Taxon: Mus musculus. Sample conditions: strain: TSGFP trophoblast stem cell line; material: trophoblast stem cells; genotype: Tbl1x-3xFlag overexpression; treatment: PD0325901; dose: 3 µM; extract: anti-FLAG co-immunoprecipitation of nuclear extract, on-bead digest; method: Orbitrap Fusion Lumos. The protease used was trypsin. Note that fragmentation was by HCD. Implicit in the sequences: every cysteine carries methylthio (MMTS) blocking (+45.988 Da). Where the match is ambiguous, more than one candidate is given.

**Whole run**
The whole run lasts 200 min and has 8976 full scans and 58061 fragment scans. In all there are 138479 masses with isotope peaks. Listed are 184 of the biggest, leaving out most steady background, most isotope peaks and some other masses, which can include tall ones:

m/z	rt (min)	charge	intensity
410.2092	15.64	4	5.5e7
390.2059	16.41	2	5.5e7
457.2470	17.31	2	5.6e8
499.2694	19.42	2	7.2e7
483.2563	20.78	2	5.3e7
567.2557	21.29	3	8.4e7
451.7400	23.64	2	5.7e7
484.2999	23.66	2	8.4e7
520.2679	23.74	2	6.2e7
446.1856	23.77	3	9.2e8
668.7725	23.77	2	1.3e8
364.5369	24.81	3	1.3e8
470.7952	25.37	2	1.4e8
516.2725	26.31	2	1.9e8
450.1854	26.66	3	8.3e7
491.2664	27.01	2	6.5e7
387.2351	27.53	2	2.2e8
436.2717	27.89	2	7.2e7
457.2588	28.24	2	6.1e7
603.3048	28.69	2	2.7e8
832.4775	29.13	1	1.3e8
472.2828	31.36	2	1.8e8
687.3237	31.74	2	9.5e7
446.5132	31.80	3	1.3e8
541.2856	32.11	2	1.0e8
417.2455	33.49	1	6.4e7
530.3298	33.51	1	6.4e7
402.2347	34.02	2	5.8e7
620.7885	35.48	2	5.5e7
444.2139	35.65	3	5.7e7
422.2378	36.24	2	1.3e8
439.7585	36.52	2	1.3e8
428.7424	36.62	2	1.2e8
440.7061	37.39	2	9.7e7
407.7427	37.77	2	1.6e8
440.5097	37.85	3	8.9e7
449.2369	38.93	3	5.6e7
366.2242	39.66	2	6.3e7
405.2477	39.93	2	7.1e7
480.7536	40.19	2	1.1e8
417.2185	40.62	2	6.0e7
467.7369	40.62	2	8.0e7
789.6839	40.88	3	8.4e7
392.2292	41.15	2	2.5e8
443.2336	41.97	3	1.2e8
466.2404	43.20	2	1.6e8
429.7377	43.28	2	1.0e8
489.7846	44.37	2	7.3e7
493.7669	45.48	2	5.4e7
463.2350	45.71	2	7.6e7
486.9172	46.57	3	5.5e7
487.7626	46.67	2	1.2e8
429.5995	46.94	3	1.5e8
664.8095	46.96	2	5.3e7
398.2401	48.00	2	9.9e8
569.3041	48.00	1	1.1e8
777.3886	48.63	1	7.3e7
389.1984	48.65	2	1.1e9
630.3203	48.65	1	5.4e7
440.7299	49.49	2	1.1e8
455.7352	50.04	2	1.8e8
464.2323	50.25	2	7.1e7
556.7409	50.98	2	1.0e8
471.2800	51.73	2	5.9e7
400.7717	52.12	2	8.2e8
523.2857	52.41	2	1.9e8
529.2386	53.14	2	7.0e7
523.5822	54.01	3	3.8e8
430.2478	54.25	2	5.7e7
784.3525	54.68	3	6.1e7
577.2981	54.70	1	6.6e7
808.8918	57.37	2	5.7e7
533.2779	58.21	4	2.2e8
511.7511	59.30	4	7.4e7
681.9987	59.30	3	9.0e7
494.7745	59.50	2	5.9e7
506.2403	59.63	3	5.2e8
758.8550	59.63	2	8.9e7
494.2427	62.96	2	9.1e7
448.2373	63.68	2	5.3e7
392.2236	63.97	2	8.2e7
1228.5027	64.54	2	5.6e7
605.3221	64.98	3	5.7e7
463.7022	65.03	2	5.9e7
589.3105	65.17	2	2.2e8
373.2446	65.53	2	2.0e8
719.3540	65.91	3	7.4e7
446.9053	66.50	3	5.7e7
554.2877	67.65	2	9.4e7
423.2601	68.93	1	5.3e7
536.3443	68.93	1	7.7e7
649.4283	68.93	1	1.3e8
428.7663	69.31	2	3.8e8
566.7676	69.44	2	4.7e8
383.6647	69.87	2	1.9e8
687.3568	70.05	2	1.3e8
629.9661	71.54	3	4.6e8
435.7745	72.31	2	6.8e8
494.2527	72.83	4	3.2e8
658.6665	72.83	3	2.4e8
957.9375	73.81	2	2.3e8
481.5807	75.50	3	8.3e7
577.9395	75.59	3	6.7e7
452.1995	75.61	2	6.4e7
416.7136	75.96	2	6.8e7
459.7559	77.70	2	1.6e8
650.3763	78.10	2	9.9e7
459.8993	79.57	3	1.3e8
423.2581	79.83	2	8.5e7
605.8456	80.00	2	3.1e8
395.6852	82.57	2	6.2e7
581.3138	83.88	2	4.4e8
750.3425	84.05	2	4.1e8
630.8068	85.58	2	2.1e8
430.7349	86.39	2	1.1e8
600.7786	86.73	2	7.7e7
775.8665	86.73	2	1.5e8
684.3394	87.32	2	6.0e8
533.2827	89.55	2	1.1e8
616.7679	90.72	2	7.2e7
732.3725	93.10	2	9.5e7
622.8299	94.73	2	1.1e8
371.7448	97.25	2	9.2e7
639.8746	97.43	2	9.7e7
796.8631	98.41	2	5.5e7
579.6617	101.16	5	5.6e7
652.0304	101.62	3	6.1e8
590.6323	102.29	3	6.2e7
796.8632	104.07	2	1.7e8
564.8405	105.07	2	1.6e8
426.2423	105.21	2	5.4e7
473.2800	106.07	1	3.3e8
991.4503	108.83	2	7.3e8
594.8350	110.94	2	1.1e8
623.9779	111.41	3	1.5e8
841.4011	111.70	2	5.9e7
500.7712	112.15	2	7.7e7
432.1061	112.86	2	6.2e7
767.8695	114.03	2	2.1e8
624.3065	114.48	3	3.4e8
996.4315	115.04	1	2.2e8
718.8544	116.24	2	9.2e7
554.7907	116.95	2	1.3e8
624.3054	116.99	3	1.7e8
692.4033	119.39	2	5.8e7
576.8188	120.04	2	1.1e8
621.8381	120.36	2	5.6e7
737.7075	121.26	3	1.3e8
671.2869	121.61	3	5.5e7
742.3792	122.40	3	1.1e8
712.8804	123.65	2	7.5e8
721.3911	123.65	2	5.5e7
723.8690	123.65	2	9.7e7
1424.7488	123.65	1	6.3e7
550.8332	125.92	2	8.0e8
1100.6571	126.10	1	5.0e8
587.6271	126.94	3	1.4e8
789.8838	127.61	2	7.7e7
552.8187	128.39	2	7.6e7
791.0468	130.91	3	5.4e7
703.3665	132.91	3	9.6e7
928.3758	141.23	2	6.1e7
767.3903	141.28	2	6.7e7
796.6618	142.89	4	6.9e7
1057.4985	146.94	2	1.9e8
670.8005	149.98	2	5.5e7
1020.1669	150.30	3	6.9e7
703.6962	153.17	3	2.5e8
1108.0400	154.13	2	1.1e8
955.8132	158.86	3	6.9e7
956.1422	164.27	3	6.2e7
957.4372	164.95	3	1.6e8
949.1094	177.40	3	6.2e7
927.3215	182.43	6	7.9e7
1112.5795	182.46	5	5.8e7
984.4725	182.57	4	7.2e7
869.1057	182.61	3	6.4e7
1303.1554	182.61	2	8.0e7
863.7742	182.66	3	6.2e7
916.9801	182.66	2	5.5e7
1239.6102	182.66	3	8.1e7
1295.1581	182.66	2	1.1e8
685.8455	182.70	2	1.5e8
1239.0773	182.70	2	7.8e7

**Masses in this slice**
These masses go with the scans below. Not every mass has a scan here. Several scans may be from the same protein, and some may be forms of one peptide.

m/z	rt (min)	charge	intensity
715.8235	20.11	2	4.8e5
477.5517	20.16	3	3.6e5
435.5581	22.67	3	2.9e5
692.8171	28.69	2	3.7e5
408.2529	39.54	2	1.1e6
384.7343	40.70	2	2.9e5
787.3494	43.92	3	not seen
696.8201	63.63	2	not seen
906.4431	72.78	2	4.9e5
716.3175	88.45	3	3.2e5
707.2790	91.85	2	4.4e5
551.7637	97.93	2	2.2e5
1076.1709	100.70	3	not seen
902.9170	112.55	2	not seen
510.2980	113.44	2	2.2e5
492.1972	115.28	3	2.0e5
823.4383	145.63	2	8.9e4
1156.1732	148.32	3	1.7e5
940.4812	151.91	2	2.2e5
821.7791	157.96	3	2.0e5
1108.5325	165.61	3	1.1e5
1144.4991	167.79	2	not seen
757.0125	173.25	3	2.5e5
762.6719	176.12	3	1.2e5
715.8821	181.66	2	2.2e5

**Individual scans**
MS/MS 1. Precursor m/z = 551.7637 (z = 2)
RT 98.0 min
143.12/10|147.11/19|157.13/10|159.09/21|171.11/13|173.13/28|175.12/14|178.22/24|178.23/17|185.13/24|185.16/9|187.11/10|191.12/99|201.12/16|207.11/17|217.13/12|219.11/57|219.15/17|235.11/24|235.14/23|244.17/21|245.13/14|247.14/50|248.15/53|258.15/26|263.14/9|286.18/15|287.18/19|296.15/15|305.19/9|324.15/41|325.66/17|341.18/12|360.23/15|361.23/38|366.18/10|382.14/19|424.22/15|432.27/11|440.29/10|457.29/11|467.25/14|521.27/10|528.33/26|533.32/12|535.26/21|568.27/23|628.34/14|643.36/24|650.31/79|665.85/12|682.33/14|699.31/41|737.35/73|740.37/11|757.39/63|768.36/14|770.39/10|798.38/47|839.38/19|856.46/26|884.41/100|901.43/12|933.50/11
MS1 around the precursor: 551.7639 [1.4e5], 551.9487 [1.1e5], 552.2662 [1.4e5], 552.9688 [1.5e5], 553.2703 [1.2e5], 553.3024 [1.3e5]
Annotated peaks: y1 +K (147.11), y3 +NY (424.22), y5 +PE (650.31), y5(2+) (325.66), y6 +S (737.35), y7 +F (884.41), b2 +AF (219.11), b3 +F (366.18), a2 (191.12)
Interpretation: AFFSPENYK [0.98]
Probably mixed in: HWPFMVVNDAGRPK [z=3] - y2 (244.17), b2 (324.15), y4 (457.29), y5 (528.33), b4 (568.27), y6 (643.36), b5 (699.31), y7 (757.39), b6 (798.38), y8 (856.46)

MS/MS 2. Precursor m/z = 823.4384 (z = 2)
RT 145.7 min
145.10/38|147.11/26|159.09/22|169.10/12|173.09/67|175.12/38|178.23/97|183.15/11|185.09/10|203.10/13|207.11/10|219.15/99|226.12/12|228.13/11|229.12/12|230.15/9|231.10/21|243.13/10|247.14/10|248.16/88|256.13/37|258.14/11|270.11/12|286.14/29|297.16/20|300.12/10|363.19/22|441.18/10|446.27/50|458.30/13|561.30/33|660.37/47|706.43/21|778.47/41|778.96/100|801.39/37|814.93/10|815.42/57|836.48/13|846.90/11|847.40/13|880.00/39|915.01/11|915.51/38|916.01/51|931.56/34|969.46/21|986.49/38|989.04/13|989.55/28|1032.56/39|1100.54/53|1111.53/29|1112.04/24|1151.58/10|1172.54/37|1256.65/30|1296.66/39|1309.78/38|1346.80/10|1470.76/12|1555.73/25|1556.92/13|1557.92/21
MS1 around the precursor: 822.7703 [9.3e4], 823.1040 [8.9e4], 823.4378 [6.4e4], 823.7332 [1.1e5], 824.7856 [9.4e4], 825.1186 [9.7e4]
Annotated peaks: -
Interpretation: none found
Seems to contain ions of: FVDGLMIHSGDPVNYYVDTAVR [z=3] - y1 (175.12), b2 (247.14), y4 (446.27), y5 (561.30), y6 (660.37), y8 (986.49), y9 (1100.54), b11 (1172.54), y11 (1296.66), y14 (1555.73)

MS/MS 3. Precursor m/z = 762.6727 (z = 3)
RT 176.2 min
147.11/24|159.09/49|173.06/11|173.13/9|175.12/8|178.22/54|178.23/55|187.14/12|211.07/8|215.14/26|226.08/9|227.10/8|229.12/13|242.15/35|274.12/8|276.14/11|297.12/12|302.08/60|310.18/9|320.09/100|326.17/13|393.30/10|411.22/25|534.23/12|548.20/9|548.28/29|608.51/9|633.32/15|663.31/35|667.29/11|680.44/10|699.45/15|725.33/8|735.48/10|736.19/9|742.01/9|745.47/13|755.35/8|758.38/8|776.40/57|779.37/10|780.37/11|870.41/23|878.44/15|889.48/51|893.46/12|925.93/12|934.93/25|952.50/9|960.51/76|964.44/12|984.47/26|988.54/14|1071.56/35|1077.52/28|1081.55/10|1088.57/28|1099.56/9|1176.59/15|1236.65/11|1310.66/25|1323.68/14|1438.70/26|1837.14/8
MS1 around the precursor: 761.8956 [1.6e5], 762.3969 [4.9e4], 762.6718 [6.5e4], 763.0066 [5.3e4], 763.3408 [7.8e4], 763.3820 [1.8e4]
Annotated peaks: y1 +K (147.11), y2 +Y (310.18), y3 +T (411.22), y4 +H (548.28), y5 +D (663.31), y6 +L (776.40), y7 +I (889.48), y8 +A (960.51), y9 +Q (1088.57), b2 +N(+0.98)G (173.06), b3 +M(+15.99) (320.09), b5 +VE (548.20), y6-18 (758.38), y9-17 (1071.56), b3-18 (302.08), int. VE (229.12), int. FQ (276.14), imm W (159.09)
Interpretation: N(+0.98)GM(+15.99)VEDWDSFQAILDHTYK [0.95]

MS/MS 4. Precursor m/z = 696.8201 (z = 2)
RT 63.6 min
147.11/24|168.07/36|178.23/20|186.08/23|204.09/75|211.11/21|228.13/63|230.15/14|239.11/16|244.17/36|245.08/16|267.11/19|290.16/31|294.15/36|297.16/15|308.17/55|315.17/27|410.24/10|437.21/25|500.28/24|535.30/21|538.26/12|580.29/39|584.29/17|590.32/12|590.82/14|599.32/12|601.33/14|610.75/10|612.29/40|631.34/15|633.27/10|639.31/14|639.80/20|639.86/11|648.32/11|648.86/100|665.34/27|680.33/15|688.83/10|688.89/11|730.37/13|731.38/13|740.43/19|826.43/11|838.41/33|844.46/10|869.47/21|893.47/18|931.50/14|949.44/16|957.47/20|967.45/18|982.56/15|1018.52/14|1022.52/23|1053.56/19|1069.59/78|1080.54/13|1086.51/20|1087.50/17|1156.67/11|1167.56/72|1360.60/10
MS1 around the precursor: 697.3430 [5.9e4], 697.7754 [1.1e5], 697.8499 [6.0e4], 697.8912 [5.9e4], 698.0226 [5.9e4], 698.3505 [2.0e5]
Annotated peaks: y1 +K (147.11), y4 +PQQ (500.28), y5 +T (601.33), y6 +E (730.37), b2 +ED (245.08), y7-17 (826.43)
Interpretation: EDMSSIETPQQK [0.90]
Probably mixed in: GIHETTFNSIM(+15.99)K [z=2] - y2 (294.15), b3 (308.17), b4 (437.21), b5 (538.26), b6 (639.31), y8 (957.47), y9 (1086.51)

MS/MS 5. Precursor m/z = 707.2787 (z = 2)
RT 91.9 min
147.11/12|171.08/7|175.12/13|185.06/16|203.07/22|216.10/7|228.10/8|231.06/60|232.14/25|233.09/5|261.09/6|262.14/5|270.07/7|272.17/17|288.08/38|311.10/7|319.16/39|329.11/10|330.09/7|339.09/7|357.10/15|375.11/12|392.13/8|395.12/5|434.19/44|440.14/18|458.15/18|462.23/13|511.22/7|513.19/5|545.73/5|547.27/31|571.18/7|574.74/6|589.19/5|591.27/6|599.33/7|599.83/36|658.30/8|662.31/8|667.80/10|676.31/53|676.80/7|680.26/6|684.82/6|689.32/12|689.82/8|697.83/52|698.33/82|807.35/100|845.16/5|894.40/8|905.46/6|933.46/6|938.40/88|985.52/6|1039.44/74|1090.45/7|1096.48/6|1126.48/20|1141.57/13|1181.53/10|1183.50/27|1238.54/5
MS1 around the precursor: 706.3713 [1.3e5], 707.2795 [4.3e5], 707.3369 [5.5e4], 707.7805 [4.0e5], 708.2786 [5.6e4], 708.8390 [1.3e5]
Annotated peaks: y1 +K (147.11), y2 +D (262.14), y3 +G (319.16), y4 +D (434.19), y5 +I (547.27), y6 +E (676.31), y7 +M (807.35), y8 +M (938.40), y9 +T (1039.44), y10 +S (1126.48), y11 +G (1183.50), b2 +DD (231.06), b3 +G (288.08), b4 +S (375.11), y6-18 (658.30), y9-18(2+) (511.22), b3-18 (270.07), b4-18 (357.10), b5-18 (458.15), b6-18 (589.19), a2 (203.07), int. TM (233.09), int. ME (261.09), int. MME (392.13)
Interpretation: DDGSTMMEIDGDK [0.99]

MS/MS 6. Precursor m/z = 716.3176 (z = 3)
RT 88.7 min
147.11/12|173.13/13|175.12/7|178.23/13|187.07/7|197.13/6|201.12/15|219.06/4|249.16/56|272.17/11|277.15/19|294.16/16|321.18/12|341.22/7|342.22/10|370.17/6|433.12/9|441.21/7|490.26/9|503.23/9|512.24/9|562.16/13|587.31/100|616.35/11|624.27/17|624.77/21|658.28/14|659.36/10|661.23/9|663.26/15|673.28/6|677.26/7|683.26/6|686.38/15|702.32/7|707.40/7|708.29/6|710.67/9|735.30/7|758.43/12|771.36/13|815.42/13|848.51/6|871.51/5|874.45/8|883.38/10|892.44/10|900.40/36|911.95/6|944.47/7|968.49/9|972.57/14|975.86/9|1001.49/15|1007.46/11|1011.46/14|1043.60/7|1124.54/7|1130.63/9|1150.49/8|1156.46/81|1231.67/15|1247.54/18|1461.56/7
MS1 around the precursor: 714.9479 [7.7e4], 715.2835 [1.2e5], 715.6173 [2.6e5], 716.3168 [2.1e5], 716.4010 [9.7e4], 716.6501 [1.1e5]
Annotated peaks: y1 +K (147.11), y5 (490.26), y6 +P (587.31), y6(2+) (294.16), y7 +V (686.38), y8 +E (815.42), y9 +E (944.47), y10 +G (1001.49), y11 +C (1150.49), y12 +P (1247.54), y12(2+) (624.27), b6 (658.28), b7 +L (771.36), b8 +E (900.40), b13 (1461.56), y2-17 (201.12), b8-17 (883.38), int. PSAN (370.17), int. EPCG (433.12), int. PSANA (441.21), int. PCGEE (562.16), int. PCGEEV (661.23), y12(2+)+i (624.77)
Interpretation: NKDDQGLEPCGEEVPSANAK [0.99]

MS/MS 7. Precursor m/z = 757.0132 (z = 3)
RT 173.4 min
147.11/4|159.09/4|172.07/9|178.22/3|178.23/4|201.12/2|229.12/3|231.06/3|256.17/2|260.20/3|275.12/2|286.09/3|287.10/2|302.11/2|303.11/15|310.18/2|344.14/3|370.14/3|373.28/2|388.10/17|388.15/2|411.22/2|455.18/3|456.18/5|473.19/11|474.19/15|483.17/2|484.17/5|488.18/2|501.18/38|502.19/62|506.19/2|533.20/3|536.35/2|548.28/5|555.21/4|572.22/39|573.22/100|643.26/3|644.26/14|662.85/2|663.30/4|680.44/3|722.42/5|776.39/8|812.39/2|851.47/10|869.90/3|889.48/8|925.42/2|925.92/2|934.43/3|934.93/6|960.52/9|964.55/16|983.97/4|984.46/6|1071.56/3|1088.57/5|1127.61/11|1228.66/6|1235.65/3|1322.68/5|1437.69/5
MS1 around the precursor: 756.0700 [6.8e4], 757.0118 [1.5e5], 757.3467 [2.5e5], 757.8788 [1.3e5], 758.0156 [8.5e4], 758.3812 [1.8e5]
Against scan 3, this peptide measures about 16.98 Da lighter. The peaks in common include that scan's y2, y3, y4, y5, y6, y7, y8 and y9. Moved by the same mass: that scan's b3 to 303.11.
Annotated peaks: y1 +K (147.11), y2 +Y (310.18), y3 +T (411.22), y4 +H (548.28), y5 +D (663.30), y6 +L (776.39), y7 +I (889.48), y8 +A (960.52), y9 +Q (1088.57), y10 +F (1235.65), y11 +S (1322.68), y12 +D (1437.69), y13(2+) +W (812.39), y14(2+) +D (869.90), y15(2+) +E (934.43), y16(2+) +V (983.97), b2 +NG (172.07), b3 +M (303.11), y9-17 (1071.56), y15-18(2+) (925.42), y15-17(2+) (925.92), b3-17 (286.09), a3 (275.12), int. VED (344.14), imm W (159.09), y15(2+)+i (934.93), y16(2+)+i (984.46)
Interpretation: NGMVEDWDSFQAILDHTYK [0.99]

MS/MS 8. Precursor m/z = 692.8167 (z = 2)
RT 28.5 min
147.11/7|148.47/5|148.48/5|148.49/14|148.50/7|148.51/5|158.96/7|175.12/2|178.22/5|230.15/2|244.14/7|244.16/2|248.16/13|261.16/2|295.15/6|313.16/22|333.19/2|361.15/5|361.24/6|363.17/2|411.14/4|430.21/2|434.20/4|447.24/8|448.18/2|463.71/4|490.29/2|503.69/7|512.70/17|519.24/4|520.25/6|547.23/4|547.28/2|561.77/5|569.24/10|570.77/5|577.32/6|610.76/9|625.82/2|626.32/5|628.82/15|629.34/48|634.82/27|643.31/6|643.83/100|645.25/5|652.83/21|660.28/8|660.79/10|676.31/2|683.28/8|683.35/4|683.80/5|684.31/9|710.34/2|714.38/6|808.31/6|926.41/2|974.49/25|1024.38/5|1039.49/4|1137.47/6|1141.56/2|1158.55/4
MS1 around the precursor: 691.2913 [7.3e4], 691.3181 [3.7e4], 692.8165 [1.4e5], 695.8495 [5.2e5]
Annotated peaks: y1 +K (147.11), y2 +T (248.16), y3 +L (361.24), y4 +E (490.29), y5 +S (577.32), y6 +H (714.38), y8 +PY (974.49), b2 +RS (244.14), b3 +S(+79.97) (411.14), b6 +PYH (808.31), b7(2+) +S (448.18), b8 +E (1024.38), b8(2+) (512.70), b9 +L (1137.47), b9(2+) (569.24), y2-18 (230.15), b3-98 (313.16), b6-98 (710.34), b8-98 (926.41), b8-98(2+) (463.71), b8-18(2+) (503.69), b9-98 (1039.49), b9-98(2+) (520.25), b10-98(2+) (570.77), b10-18(2+) (610.76), p-98(2+) (643.83)
Interpretation: RSS(+79.97)PYHSELTK [0.98]

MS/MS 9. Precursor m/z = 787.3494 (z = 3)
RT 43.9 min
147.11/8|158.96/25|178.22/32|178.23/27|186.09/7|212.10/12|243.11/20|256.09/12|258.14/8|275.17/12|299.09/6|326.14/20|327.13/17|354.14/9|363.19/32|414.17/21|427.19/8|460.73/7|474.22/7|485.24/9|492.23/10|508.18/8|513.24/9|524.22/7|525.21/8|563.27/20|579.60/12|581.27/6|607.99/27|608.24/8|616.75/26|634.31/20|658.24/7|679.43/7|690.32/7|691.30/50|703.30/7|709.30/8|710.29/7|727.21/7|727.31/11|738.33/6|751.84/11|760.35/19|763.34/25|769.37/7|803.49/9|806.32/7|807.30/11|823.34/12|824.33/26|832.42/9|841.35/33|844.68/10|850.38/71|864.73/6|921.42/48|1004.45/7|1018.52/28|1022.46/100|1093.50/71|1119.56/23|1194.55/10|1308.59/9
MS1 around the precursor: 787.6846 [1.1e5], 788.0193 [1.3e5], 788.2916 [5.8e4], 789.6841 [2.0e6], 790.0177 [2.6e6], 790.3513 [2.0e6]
Annotated peaks: y1 +K (147.11), y3 +SE (363.19), y4 +E (492.23), y5 +A (563.27), y6 +A (634.31), y7 +E (763.34), y8 +S (850.38), y9 +A (921.42), y10 +T (1022.46), y11 +A (1093.50), y12 +T (1194.55), y13 +N (1308.59), y15(2+) +PN (760.35), b2 +QG (186.09), b3 +G (243.11), b8 (727.31), b9 +N (841.35), y2-18 (258.14), y4-18 (474.22), y10-18 (1004.45), y15-17(2+) (751.84), b4-17 (354.14), b6-18 (524.22), b6-17 (525.21), b8-18 (709.30), b8-17 (710.29), b9-18 (823.34), b9-17 (824.33), int. NP (212.10), int. NNP (326.14), int. NANN (414.17), int. PNNT (427.19)
Interpretation: QGGQGNANNPNNTATASEAAESEK [0.99]

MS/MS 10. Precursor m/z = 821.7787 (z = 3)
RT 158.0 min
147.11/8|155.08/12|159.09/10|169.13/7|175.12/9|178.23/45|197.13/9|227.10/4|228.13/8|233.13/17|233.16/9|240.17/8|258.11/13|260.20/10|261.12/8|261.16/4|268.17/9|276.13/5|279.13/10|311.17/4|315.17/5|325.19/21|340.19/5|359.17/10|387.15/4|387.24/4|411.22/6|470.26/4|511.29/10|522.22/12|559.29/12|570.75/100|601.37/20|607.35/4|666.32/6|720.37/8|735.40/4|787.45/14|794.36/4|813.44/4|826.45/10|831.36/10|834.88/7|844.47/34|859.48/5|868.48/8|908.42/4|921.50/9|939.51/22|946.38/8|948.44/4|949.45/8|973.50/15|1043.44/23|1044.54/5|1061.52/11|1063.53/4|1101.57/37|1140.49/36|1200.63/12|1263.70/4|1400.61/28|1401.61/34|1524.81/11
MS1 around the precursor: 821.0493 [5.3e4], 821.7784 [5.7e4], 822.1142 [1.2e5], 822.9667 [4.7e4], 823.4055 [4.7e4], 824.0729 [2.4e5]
Annotated peaks: y1 +K (147.11), y2 +I (260.20), y6 (601.37), y7 +W (787.45), y8 +G (844.47), y9 +E (973.50), y10 +A (1044.54), y11 +G (1101.57), y12 +V (1200.63), y15 +PVQ (1524.81), b3 +VGA (228.13), b4 +S (315.17), b9 (868.48), b10 +A (939.51), b13 +PVQ (1263.70), b6-18 (511.29), b10-18 (921.50), int. GAE (258.11), int. APV (268.17), int. PVQ (325.19), int. PEL (340.19), int. PELA (411.22), int. PELAPV (607.35), imm W (159.09)
Interpretation: VGASLTPELAPVQVGAEGWGQGVIK [0.99]
Probably mixed in: LFQEEFPGIPYPPDAAVECHR [z=3] - y1 (175.12), b2 (261.16), y7 (831.36), y8 (946.38), b8 (948.44), y9 (1043.44), b9 (1061.52), y10 (1140.49), y12 (1400.61)

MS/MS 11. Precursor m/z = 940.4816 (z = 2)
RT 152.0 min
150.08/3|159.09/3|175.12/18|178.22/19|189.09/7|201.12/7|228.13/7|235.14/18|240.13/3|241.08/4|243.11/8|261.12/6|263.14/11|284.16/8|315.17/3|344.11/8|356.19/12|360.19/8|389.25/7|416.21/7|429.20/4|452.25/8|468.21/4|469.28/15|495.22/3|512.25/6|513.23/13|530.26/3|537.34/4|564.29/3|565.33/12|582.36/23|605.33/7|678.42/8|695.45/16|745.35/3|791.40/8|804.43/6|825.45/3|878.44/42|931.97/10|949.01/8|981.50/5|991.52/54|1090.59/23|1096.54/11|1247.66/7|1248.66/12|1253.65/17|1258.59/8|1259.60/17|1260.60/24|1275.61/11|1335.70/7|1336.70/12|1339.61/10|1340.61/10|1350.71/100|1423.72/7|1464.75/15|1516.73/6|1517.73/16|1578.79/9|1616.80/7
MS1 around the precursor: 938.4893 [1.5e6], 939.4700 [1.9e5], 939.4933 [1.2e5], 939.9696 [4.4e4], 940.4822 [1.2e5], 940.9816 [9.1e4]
Annotated peaks: y1 +R (175.12), y5 (605.33), y6 +W (791.40), y7 +S (878.44), y8 +I (991.52), y9 +V (1090.59), y10 +Y (1253.65), y11 +P (1350.71), y12 +N (1464.75), y13 +N (1578.79), b2 +TS (189.09), b4 +LN (416.21), b5 +N (530.26), b3-18 (284.16), b5-18 (512.25), b5-17 (513.23), p-17(2+) (931.97), int. SL (201.12), int. LN (228.13), int. YV-28 (235.14), int. PY (261.12), int. YV (263.14), int. SLN (315.17), int. PYV (360.19), imm W (159.09)
Interpretation: TSLNNPYVISWSTLER [0.99]

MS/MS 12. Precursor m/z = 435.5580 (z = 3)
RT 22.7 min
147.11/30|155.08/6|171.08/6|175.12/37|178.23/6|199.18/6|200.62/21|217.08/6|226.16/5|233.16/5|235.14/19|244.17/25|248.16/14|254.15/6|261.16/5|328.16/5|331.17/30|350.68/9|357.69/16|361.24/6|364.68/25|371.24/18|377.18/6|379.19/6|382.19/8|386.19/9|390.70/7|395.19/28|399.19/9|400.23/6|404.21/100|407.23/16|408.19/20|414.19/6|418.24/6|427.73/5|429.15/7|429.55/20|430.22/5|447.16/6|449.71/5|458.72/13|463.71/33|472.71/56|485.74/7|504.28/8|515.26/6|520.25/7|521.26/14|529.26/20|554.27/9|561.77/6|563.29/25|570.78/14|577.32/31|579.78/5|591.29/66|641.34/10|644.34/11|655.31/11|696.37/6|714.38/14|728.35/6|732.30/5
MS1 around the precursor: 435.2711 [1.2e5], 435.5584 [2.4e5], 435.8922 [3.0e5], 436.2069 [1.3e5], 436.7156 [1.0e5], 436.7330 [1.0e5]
Compared with scan 8, this peptide measures about 79.97 Da lighter. The peaks in common include that scan's y1, y2, y3, y5 and y6. Moved by the same mass, divided by the ion's charge: that scan's b3 to 331.17, b6 to 728.35, b7(2+) to 408.19, b8(2+) to 472.71, b9(2+) to 529.26.
Annotated peaks: y1 +K (147.11), y2 +T (248.16), y3 +L (361.24), y5 +SE (577.32), y6 +H (714.38), y6(2+) (357.69), b3 +RSS (331.17), b5 +PY (591.29), b6 +H (728.35), b6(2+) (364.68), b7(2+) +S (408.19), b8(2+) +E (472.71), b9(2+) +L (529.26), b10(2+) +T (579.78), y6-18 (696.37), y7-18(2+) (430.22), b7-18(2+) (399.19), b8-18(2+) (463.71), b9-18(2+) (520.25), b10-18(2+) (570.78), a5 (563.29), p-18(3+) (429.55), int. SE (217.08)
Interpretation: RSSPYHSELTK [0.99]

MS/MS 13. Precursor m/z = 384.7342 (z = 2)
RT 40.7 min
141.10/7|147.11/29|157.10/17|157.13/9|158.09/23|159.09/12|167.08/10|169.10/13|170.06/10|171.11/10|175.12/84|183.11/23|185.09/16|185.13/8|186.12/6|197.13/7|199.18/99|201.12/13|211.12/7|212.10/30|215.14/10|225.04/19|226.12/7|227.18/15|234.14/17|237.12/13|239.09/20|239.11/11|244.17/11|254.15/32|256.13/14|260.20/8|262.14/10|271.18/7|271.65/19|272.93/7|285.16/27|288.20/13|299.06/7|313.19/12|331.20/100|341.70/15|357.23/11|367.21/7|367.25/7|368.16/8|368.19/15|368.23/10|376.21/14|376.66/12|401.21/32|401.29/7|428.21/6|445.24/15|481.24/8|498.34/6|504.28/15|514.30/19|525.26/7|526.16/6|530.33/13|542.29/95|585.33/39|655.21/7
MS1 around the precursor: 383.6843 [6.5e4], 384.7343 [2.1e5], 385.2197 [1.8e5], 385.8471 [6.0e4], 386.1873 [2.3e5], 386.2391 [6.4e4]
Annotated peaks: y1 +K (147.11), y2 +S (234.14), y3 +P (331.20), y4 +N (445.24), y5 +P (542.29), y5(2+) (271.65), b2 +LI (227.18), y3-18 (313.19), y4-17 (428.21), y5-17 (525.26), a2 (199.18)
Interpretation: LIPNPSK [0.95]

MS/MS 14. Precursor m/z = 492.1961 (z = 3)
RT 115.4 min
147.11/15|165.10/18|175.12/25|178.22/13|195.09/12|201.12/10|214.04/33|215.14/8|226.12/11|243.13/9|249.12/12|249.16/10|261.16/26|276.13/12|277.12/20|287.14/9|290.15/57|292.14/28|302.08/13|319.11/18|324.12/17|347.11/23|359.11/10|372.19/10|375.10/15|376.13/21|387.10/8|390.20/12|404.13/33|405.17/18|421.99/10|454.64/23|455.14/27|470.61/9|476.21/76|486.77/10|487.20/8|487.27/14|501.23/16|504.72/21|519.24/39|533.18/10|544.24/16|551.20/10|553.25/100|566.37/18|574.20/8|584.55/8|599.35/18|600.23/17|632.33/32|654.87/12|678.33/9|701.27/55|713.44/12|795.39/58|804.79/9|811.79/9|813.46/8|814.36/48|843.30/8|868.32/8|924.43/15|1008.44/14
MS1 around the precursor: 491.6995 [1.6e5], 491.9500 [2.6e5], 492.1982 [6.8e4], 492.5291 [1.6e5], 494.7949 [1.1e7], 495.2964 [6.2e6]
Annotated peaks: y1 +R (175.12), y2 +C (324.12), y4 +FE (600.23), y5 +T (701.27), y6 +L (814.36), y7(2+) +H (476.21), y8 +G (1008.44), y8(2+) (504.72), y9(2+) +P (553.25), y9-18(2+) (544.24), int. PGH (292.14)
Interpretation: CGYPGHLTFECR [0.99]

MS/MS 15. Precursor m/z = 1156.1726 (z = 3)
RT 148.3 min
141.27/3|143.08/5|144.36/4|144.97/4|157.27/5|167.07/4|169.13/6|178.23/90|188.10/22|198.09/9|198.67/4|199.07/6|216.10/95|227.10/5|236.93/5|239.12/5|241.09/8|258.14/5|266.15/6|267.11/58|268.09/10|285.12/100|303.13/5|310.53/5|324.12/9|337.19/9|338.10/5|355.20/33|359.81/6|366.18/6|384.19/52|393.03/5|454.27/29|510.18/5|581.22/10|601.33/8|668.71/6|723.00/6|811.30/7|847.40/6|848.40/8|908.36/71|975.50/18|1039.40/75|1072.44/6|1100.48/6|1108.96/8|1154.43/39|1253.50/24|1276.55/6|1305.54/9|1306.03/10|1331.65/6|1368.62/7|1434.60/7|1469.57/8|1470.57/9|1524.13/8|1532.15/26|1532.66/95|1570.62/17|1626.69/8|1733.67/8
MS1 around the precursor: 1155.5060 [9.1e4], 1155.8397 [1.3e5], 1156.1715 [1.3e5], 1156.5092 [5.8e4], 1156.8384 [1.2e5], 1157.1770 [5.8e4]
Annotated peaks: y2 +CR (324.12), y4 +GE (510.18), y5 +A (581.22), y7 +TE (811.30), y8 +P (908.36), y9 +M (1039.40), y10 +D (1154.43), y11 +V (1253.50), y13 +SE (1469.57), y14 +T (1570.62), y15 +Y (1733.67), y19(2+) (1108.96), y27(2+) (1532.15), b2 +NT (216.10), b3 +S (303.13), b2-18 (198.09), b2-17 (199.07), b3-18 (285.12), b4-18 (384.19), a2 (188.10), int. PE (227.10), int. VSA (258.14), int. KPE-18 (337.19), int. KPE (355.20), int. PVSAV (454.27), int. PVSAVF (601.33), y13+i (1470.57), y27(2+)+i (1532.66)
Interpretation: NTSVPVSAVFMDKPEEYTSEVDMPTEAGECR as its M+2 isotope [0.99]

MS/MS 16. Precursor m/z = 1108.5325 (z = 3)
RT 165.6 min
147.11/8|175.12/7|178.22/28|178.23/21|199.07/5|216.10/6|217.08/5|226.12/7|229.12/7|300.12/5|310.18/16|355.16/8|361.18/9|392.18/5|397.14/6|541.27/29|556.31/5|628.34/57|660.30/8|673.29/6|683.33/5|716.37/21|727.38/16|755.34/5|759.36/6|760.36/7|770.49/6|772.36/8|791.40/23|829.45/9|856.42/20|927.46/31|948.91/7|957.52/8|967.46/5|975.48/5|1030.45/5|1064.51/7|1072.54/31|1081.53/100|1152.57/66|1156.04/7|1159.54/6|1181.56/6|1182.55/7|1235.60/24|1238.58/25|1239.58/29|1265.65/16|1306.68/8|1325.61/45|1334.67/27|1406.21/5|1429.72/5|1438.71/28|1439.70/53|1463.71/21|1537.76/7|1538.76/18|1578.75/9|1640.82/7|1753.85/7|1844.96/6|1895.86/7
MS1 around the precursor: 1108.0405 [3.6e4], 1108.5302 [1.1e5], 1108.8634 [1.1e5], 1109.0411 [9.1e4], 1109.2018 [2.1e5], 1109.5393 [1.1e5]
Annotated peaks: y1 +K (147.11), y2 +Y (310.18), y4 +FV (556.31), y6 +GN (727.38), y7 +E (856.42), y9 +PQ (1081.53), y9(2+) (541.27), y10 +A (1152.57), y11 +I (1265.65), b6 (716.37), b7 +L (829.45), b8 +Q (957.52), b9 +D (1072.54), b10 +Y (1235.60), b11 +V (1334.67), b12 +E (1463.71), b13 +D (1578.75), b16 +TSE (1895.86), y8-17 (967.46), y9-17 (1064.51), a11 (1306.68), int. DT-18 (199.07), int. DT (217.08), int. PQ (226.12), int. PQE (355.16), int. PQEGNF (673.29)
Interpretation: GRLPYELQDYVEDTSEYIAPQEGNFVYK [0.99]
Probably mixed in: DLYANTVLSGGTTMYPGIADR [z=2] - y1 (175.12), b2 (229.12), y3 (361.18), b3 (392.18), y6 (628.34), y7 (791.40), y11 (1181.56), y12 (1238.58), y13 (1325.61), y14 (1438.71), y15 (1537.76)

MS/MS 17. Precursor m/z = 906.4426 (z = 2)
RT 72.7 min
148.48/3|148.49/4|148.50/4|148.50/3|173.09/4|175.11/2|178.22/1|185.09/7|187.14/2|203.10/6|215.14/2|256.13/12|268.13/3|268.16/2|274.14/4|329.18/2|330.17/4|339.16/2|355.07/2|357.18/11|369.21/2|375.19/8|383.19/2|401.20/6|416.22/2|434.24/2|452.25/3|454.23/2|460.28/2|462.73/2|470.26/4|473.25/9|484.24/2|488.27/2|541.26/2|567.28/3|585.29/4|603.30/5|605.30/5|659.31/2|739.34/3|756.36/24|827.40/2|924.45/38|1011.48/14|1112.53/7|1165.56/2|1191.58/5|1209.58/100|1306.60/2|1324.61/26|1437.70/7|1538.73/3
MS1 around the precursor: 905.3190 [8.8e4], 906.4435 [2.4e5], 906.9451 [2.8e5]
Annotated peaks: y4 (416.22), y5 +G (473.25), y7 +GE (659.31), y8 +P (756.36), y9 +A (827.40), y10 +P (924.45), y10(2+) (462.73), y11 +S (1011.48), y12 +T (1112.53), y13 +P (1209.58), y13(2+) (605.30), y14 +D (1324.61), y15 +L (1437.70), y16 +T (1538.73), b2 +TT (203.10), b3 +A (274.14), b4 +T (375.19), b5 +L (488.27), b6 +D (603.30), y8-17 (739.34), y13-18 (1191.58), y14-18 (1306.60), b2-18 (185.09), b3-18 (256.13), b4-18 (357.18), b5-18 (470.26), b6-18 (585.29), a2 (175.11), a5 (460.28), int. TA (173.09), int. TL-28 (187.14), int. TL (215.14), int. TLD (330.17), int. PTSP (383.19), int. ATLD (401.20), int. PTSPA (454.23)
Interpretation: TTATLDPTSPAPGEGPSGR [0.99]

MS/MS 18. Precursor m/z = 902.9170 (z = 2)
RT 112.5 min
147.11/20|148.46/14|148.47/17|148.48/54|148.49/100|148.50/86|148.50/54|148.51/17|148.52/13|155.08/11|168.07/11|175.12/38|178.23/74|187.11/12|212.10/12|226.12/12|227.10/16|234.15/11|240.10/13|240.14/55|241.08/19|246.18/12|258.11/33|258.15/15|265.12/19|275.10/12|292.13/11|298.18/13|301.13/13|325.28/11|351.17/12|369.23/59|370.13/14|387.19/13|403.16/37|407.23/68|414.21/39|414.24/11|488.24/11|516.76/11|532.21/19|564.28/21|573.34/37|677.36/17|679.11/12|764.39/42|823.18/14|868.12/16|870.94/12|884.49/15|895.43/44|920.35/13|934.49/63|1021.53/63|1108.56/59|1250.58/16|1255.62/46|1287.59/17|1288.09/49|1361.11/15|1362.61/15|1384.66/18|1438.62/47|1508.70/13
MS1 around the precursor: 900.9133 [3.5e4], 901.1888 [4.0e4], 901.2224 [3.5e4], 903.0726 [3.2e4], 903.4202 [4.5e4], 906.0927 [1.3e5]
Annotated peaks: y1 +K (147.11), y3 +PY (407.23), y8 (934.49), y9 +S (1021.53), y10 +S (1108.56), y11 +F (1255.62), y12 +E (1384.66), b2-18 (275.10), b3-18 (403.16), b4-18 (532.21), a2 (265.12), int. SLP (298.18)
Interpretation: EYQEFSSPETSLPYK [0.95]

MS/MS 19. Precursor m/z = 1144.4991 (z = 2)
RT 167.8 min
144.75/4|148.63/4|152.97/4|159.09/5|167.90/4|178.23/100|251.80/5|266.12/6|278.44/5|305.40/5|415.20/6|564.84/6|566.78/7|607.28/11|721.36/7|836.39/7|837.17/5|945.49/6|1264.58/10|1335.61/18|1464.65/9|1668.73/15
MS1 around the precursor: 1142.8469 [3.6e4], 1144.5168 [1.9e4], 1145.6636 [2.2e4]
Annotated peaks: y6 (721.36), y7 +D (836.39), y11 (1264.58), y12 +A (1335.61), y13 +E (1464.65), y15 +GF (1668.73), imm W (159.09)
Interpretation: VEEDFGFEADEALDSSWVSR [0.90]

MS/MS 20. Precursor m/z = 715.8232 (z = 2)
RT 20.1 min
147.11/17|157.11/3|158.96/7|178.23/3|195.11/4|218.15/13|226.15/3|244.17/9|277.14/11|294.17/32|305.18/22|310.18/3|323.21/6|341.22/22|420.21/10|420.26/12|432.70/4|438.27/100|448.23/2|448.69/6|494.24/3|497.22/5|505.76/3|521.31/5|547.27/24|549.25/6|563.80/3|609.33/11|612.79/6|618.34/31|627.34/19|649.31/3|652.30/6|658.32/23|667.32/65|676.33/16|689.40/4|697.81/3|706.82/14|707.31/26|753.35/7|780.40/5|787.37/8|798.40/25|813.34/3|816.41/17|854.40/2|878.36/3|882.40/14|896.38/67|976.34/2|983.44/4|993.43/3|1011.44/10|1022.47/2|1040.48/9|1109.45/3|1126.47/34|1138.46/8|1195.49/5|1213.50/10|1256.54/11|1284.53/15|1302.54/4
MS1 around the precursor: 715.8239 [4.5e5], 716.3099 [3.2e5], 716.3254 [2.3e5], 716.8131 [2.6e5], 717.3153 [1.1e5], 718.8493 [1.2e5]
Annotated peaks: y1 +K (147.11), y2 +A (218.15), y3 +S (305.18), y4 +D (420.21), y5 +E (549.25), b4 (494.24), b6 +SA (652.30), b7 +T (753.35), b8 +E (882.40), b9 +E (1011.44), b10 +D (1126.47), b11 +S (1213.50), b12 +A (1284.53), y12-18 (1256.54), b8-18(2+) (432.70), b9-18 (993.43), b9-18(2+) (497.22), b10-17 (1109.45), b11-18 (1195.49), a8 (854.40), a9 (983.44), p-18(2+) (706.82), p-17(2+) (707.31)
Interpretation: RSYSSATEEDSAK [0.99]

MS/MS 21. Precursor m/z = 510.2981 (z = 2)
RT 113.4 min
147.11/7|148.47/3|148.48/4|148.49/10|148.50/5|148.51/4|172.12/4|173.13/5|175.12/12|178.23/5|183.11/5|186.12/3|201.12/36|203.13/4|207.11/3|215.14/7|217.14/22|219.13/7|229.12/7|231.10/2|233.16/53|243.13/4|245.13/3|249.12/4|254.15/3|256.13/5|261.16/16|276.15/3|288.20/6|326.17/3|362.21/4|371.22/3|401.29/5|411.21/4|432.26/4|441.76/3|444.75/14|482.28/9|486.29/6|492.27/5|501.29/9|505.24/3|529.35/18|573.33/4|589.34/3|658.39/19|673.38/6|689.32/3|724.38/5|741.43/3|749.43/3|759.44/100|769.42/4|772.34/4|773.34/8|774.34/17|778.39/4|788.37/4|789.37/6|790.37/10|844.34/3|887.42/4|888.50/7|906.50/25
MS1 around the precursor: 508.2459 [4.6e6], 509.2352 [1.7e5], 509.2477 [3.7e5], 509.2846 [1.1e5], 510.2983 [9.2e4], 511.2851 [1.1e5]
Annotated peaks: y1 +R (175.12), y2 +L (288.20), y3 +L (401.29), y4 +Q (529.35), y5 +E (658.39), y6 +T (759.44), y7 +F (906.50), b2 +LF (261.16), b3 +T (362.21), y6-18 (741.43), y6-18(2+) (371.22), y7-18 (888.50), y7-18(2+) (444.75), a2 (233.16), p-18(2+) (501.29), int. TE (231.10), int. FT (249.12)
Interpretation: LFTEQLLR [0.99]

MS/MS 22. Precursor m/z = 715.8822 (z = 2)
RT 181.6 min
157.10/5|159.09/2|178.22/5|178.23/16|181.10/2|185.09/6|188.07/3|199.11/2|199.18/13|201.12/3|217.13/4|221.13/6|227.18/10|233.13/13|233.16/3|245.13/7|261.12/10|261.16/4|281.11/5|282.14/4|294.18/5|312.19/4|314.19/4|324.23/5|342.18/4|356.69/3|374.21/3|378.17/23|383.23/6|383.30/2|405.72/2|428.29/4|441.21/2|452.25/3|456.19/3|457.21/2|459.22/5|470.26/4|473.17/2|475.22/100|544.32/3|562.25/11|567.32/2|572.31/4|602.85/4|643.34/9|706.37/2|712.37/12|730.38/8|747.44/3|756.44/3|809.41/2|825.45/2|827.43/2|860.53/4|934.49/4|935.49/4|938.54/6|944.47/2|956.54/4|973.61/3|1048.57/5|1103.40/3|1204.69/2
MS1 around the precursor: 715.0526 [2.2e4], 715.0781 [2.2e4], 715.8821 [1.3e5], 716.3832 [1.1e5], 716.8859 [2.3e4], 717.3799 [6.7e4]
Annotated peaks: y2 +FD (281.11), y3 +P (378.17), y4 +P (475.22), y5 +S (562.25), y9 (944.47), b2 +LL (227.18), b3 +P (324.23), b9 (956.54), y4-18 (457.21), b9-18 (938.54), a2 (199.18), int. SP-28 (157.10), int. PT-18 (181.10), int. SP (185.09), int. PT (199.11), int. PF-28 (217.13), int. PY-28 (233.13), int. PF (245.13), int. PY (261.12), int. SPP (282.14), int. PTL-18 (294.18), int. PTL (312.19), int. PPF (342.18), int. LPY (374.21), int. PTLA (383.23), int. PYPT (459.22), int. PTLAS (470.26), int. PTLASP (567.32), int. PYPTL (572.31), int. PYPTLA (643.34)
Interpretation: LLPYPTLASPPFD [0.99]

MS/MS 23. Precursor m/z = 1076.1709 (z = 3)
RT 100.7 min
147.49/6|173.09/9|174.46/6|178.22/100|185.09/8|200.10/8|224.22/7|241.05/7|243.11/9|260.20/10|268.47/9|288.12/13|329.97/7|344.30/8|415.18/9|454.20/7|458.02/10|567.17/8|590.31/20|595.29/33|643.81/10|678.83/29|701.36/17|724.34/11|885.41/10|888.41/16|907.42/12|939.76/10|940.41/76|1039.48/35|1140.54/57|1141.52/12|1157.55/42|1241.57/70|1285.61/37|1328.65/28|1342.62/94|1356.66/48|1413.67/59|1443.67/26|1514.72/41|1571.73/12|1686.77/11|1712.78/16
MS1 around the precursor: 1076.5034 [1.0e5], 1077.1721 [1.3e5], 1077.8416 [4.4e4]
Annotated peaks: y2 +LK (260.20), y5 +SCV (595.29), y6 +E (724.34), y8 +SE (940.41), y9 +V (1039.48), y10 +T (1140.54), y11 +T (1241.57), y12 +T (1342.62), y13 +A (1413.67), y16 +GNQ (1712.78), b2 +TA (173.09), b3 +D (288.12), b7 (701.36), b12 (1157.55), b13 +Q (1285.61), b14 +A (1356.66), b14(2+) (678.83), b15 +S (1443.67), b16 +A (1514.72), b17 +G (1571.73), b19(2+) +NQ (907.42), a14 (1328.65), int. AQ (200.10), int. NQ (243.11)
Interpretation: TADLGSRPNSSAQASAGNQATTTVSEESCVLK [0.99]

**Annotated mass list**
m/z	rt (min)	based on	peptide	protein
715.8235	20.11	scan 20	RSYSSATEEDSAK	Srek1ip1
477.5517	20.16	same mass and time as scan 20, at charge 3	RSYSSATEEDSAK	Srek1ip1
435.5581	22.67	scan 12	RSSPYHSELTK	Srek1ip1
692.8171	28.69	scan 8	RSS(+79.97)PYHSELTK	Srek1ip1
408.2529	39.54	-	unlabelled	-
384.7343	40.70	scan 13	LIPNPSK	Rpp38
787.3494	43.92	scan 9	QGGQGNANNPNNTATASEAAESEK	Ice2
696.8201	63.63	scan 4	EDMSSIETPQQK	Ice2
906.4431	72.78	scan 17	TTATLDPTSPAPGEGPSGR	Tfpt
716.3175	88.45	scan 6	NKDDQGLEPCGEEVPSANAK	Ice2
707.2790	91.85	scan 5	DDGSTMMEIDGDK	Actl6a
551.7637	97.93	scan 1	AFFSPENYK	Ice2
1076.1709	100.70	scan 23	TADLGSRPNSSAQASAGNQATTTVSEESCVLK	Ice2
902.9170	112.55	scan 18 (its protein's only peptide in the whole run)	EYQEFSSPETSLPYK	Mybl2 (rests on one peptide)
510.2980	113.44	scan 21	LFTEQLLR	Ice2
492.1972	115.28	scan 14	CGYPGHLTFECR	Srek1ip1
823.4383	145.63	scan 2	unlabelled	-
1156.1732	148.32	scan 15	NTSVPVSAVFMDKPEEYTSEVDMPTEAGECR as its M+2 isotope	Ice2
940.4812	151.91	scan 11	TSLNNPYVISWSTLER	Rpp38
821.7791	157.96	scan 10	VGASLTPELAPVQVGAEGWGQGVIK	Tfpt
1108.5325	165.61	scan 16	GRLPYELQDYVEDTSEYIAPQEGNFVYK	Ice2
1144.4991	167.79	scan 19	VEEDFGFEADEALDSSWVSR	Tfpt
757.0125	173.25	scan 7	NGMVEDWDSFQAILDHTYK	Actl6a
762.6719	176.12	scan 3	N(+0.98)GM(+15.99)VEDWDSFQAILDHTYK	Actl6a
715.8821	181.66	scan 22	LLPYPTLASPPFD	Tfpt

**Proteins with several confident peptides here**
- Scans 1, 4, 6, 9, 15, 16, 21 and 23: 8 peptides of Little elongation complex subunit 2 (Ice2, Q3UZ18). These scans cover residues 24-32, 169-176, 240-251, 350-380, 509-528, 558-581, 607-638 and 712-739 of its 988 residues.
- Scans 3, 5 and 7: 2 peptides of Actin-like protein 6A (Actl6a, Q9Z2N8). These scans cover residues 48-60 and 90-108 of its 429 residues.
- Scans 8, 12, 14 and 20: 3 peptides of Protein SREK1IP1 (Srek1ip1, Q4V9W2). These scans cover residues 18-29, 93-105 and 142-152 of its 153 residues.
- Scans 10, 17, 19 and 22: 4 peptides of TCF3 fusion partner homolog (Tfpt, Q3U1J1). These scans cover residues 172-190, 198-242 and 247-259 of its 259 residues.
- Scans 11 and 13: 2 peptides of Ribonuclease P protein subunit p38 (Rpp38, Q80UU2). These scans cover residues 23-38 and 261-267 of its 280 residues.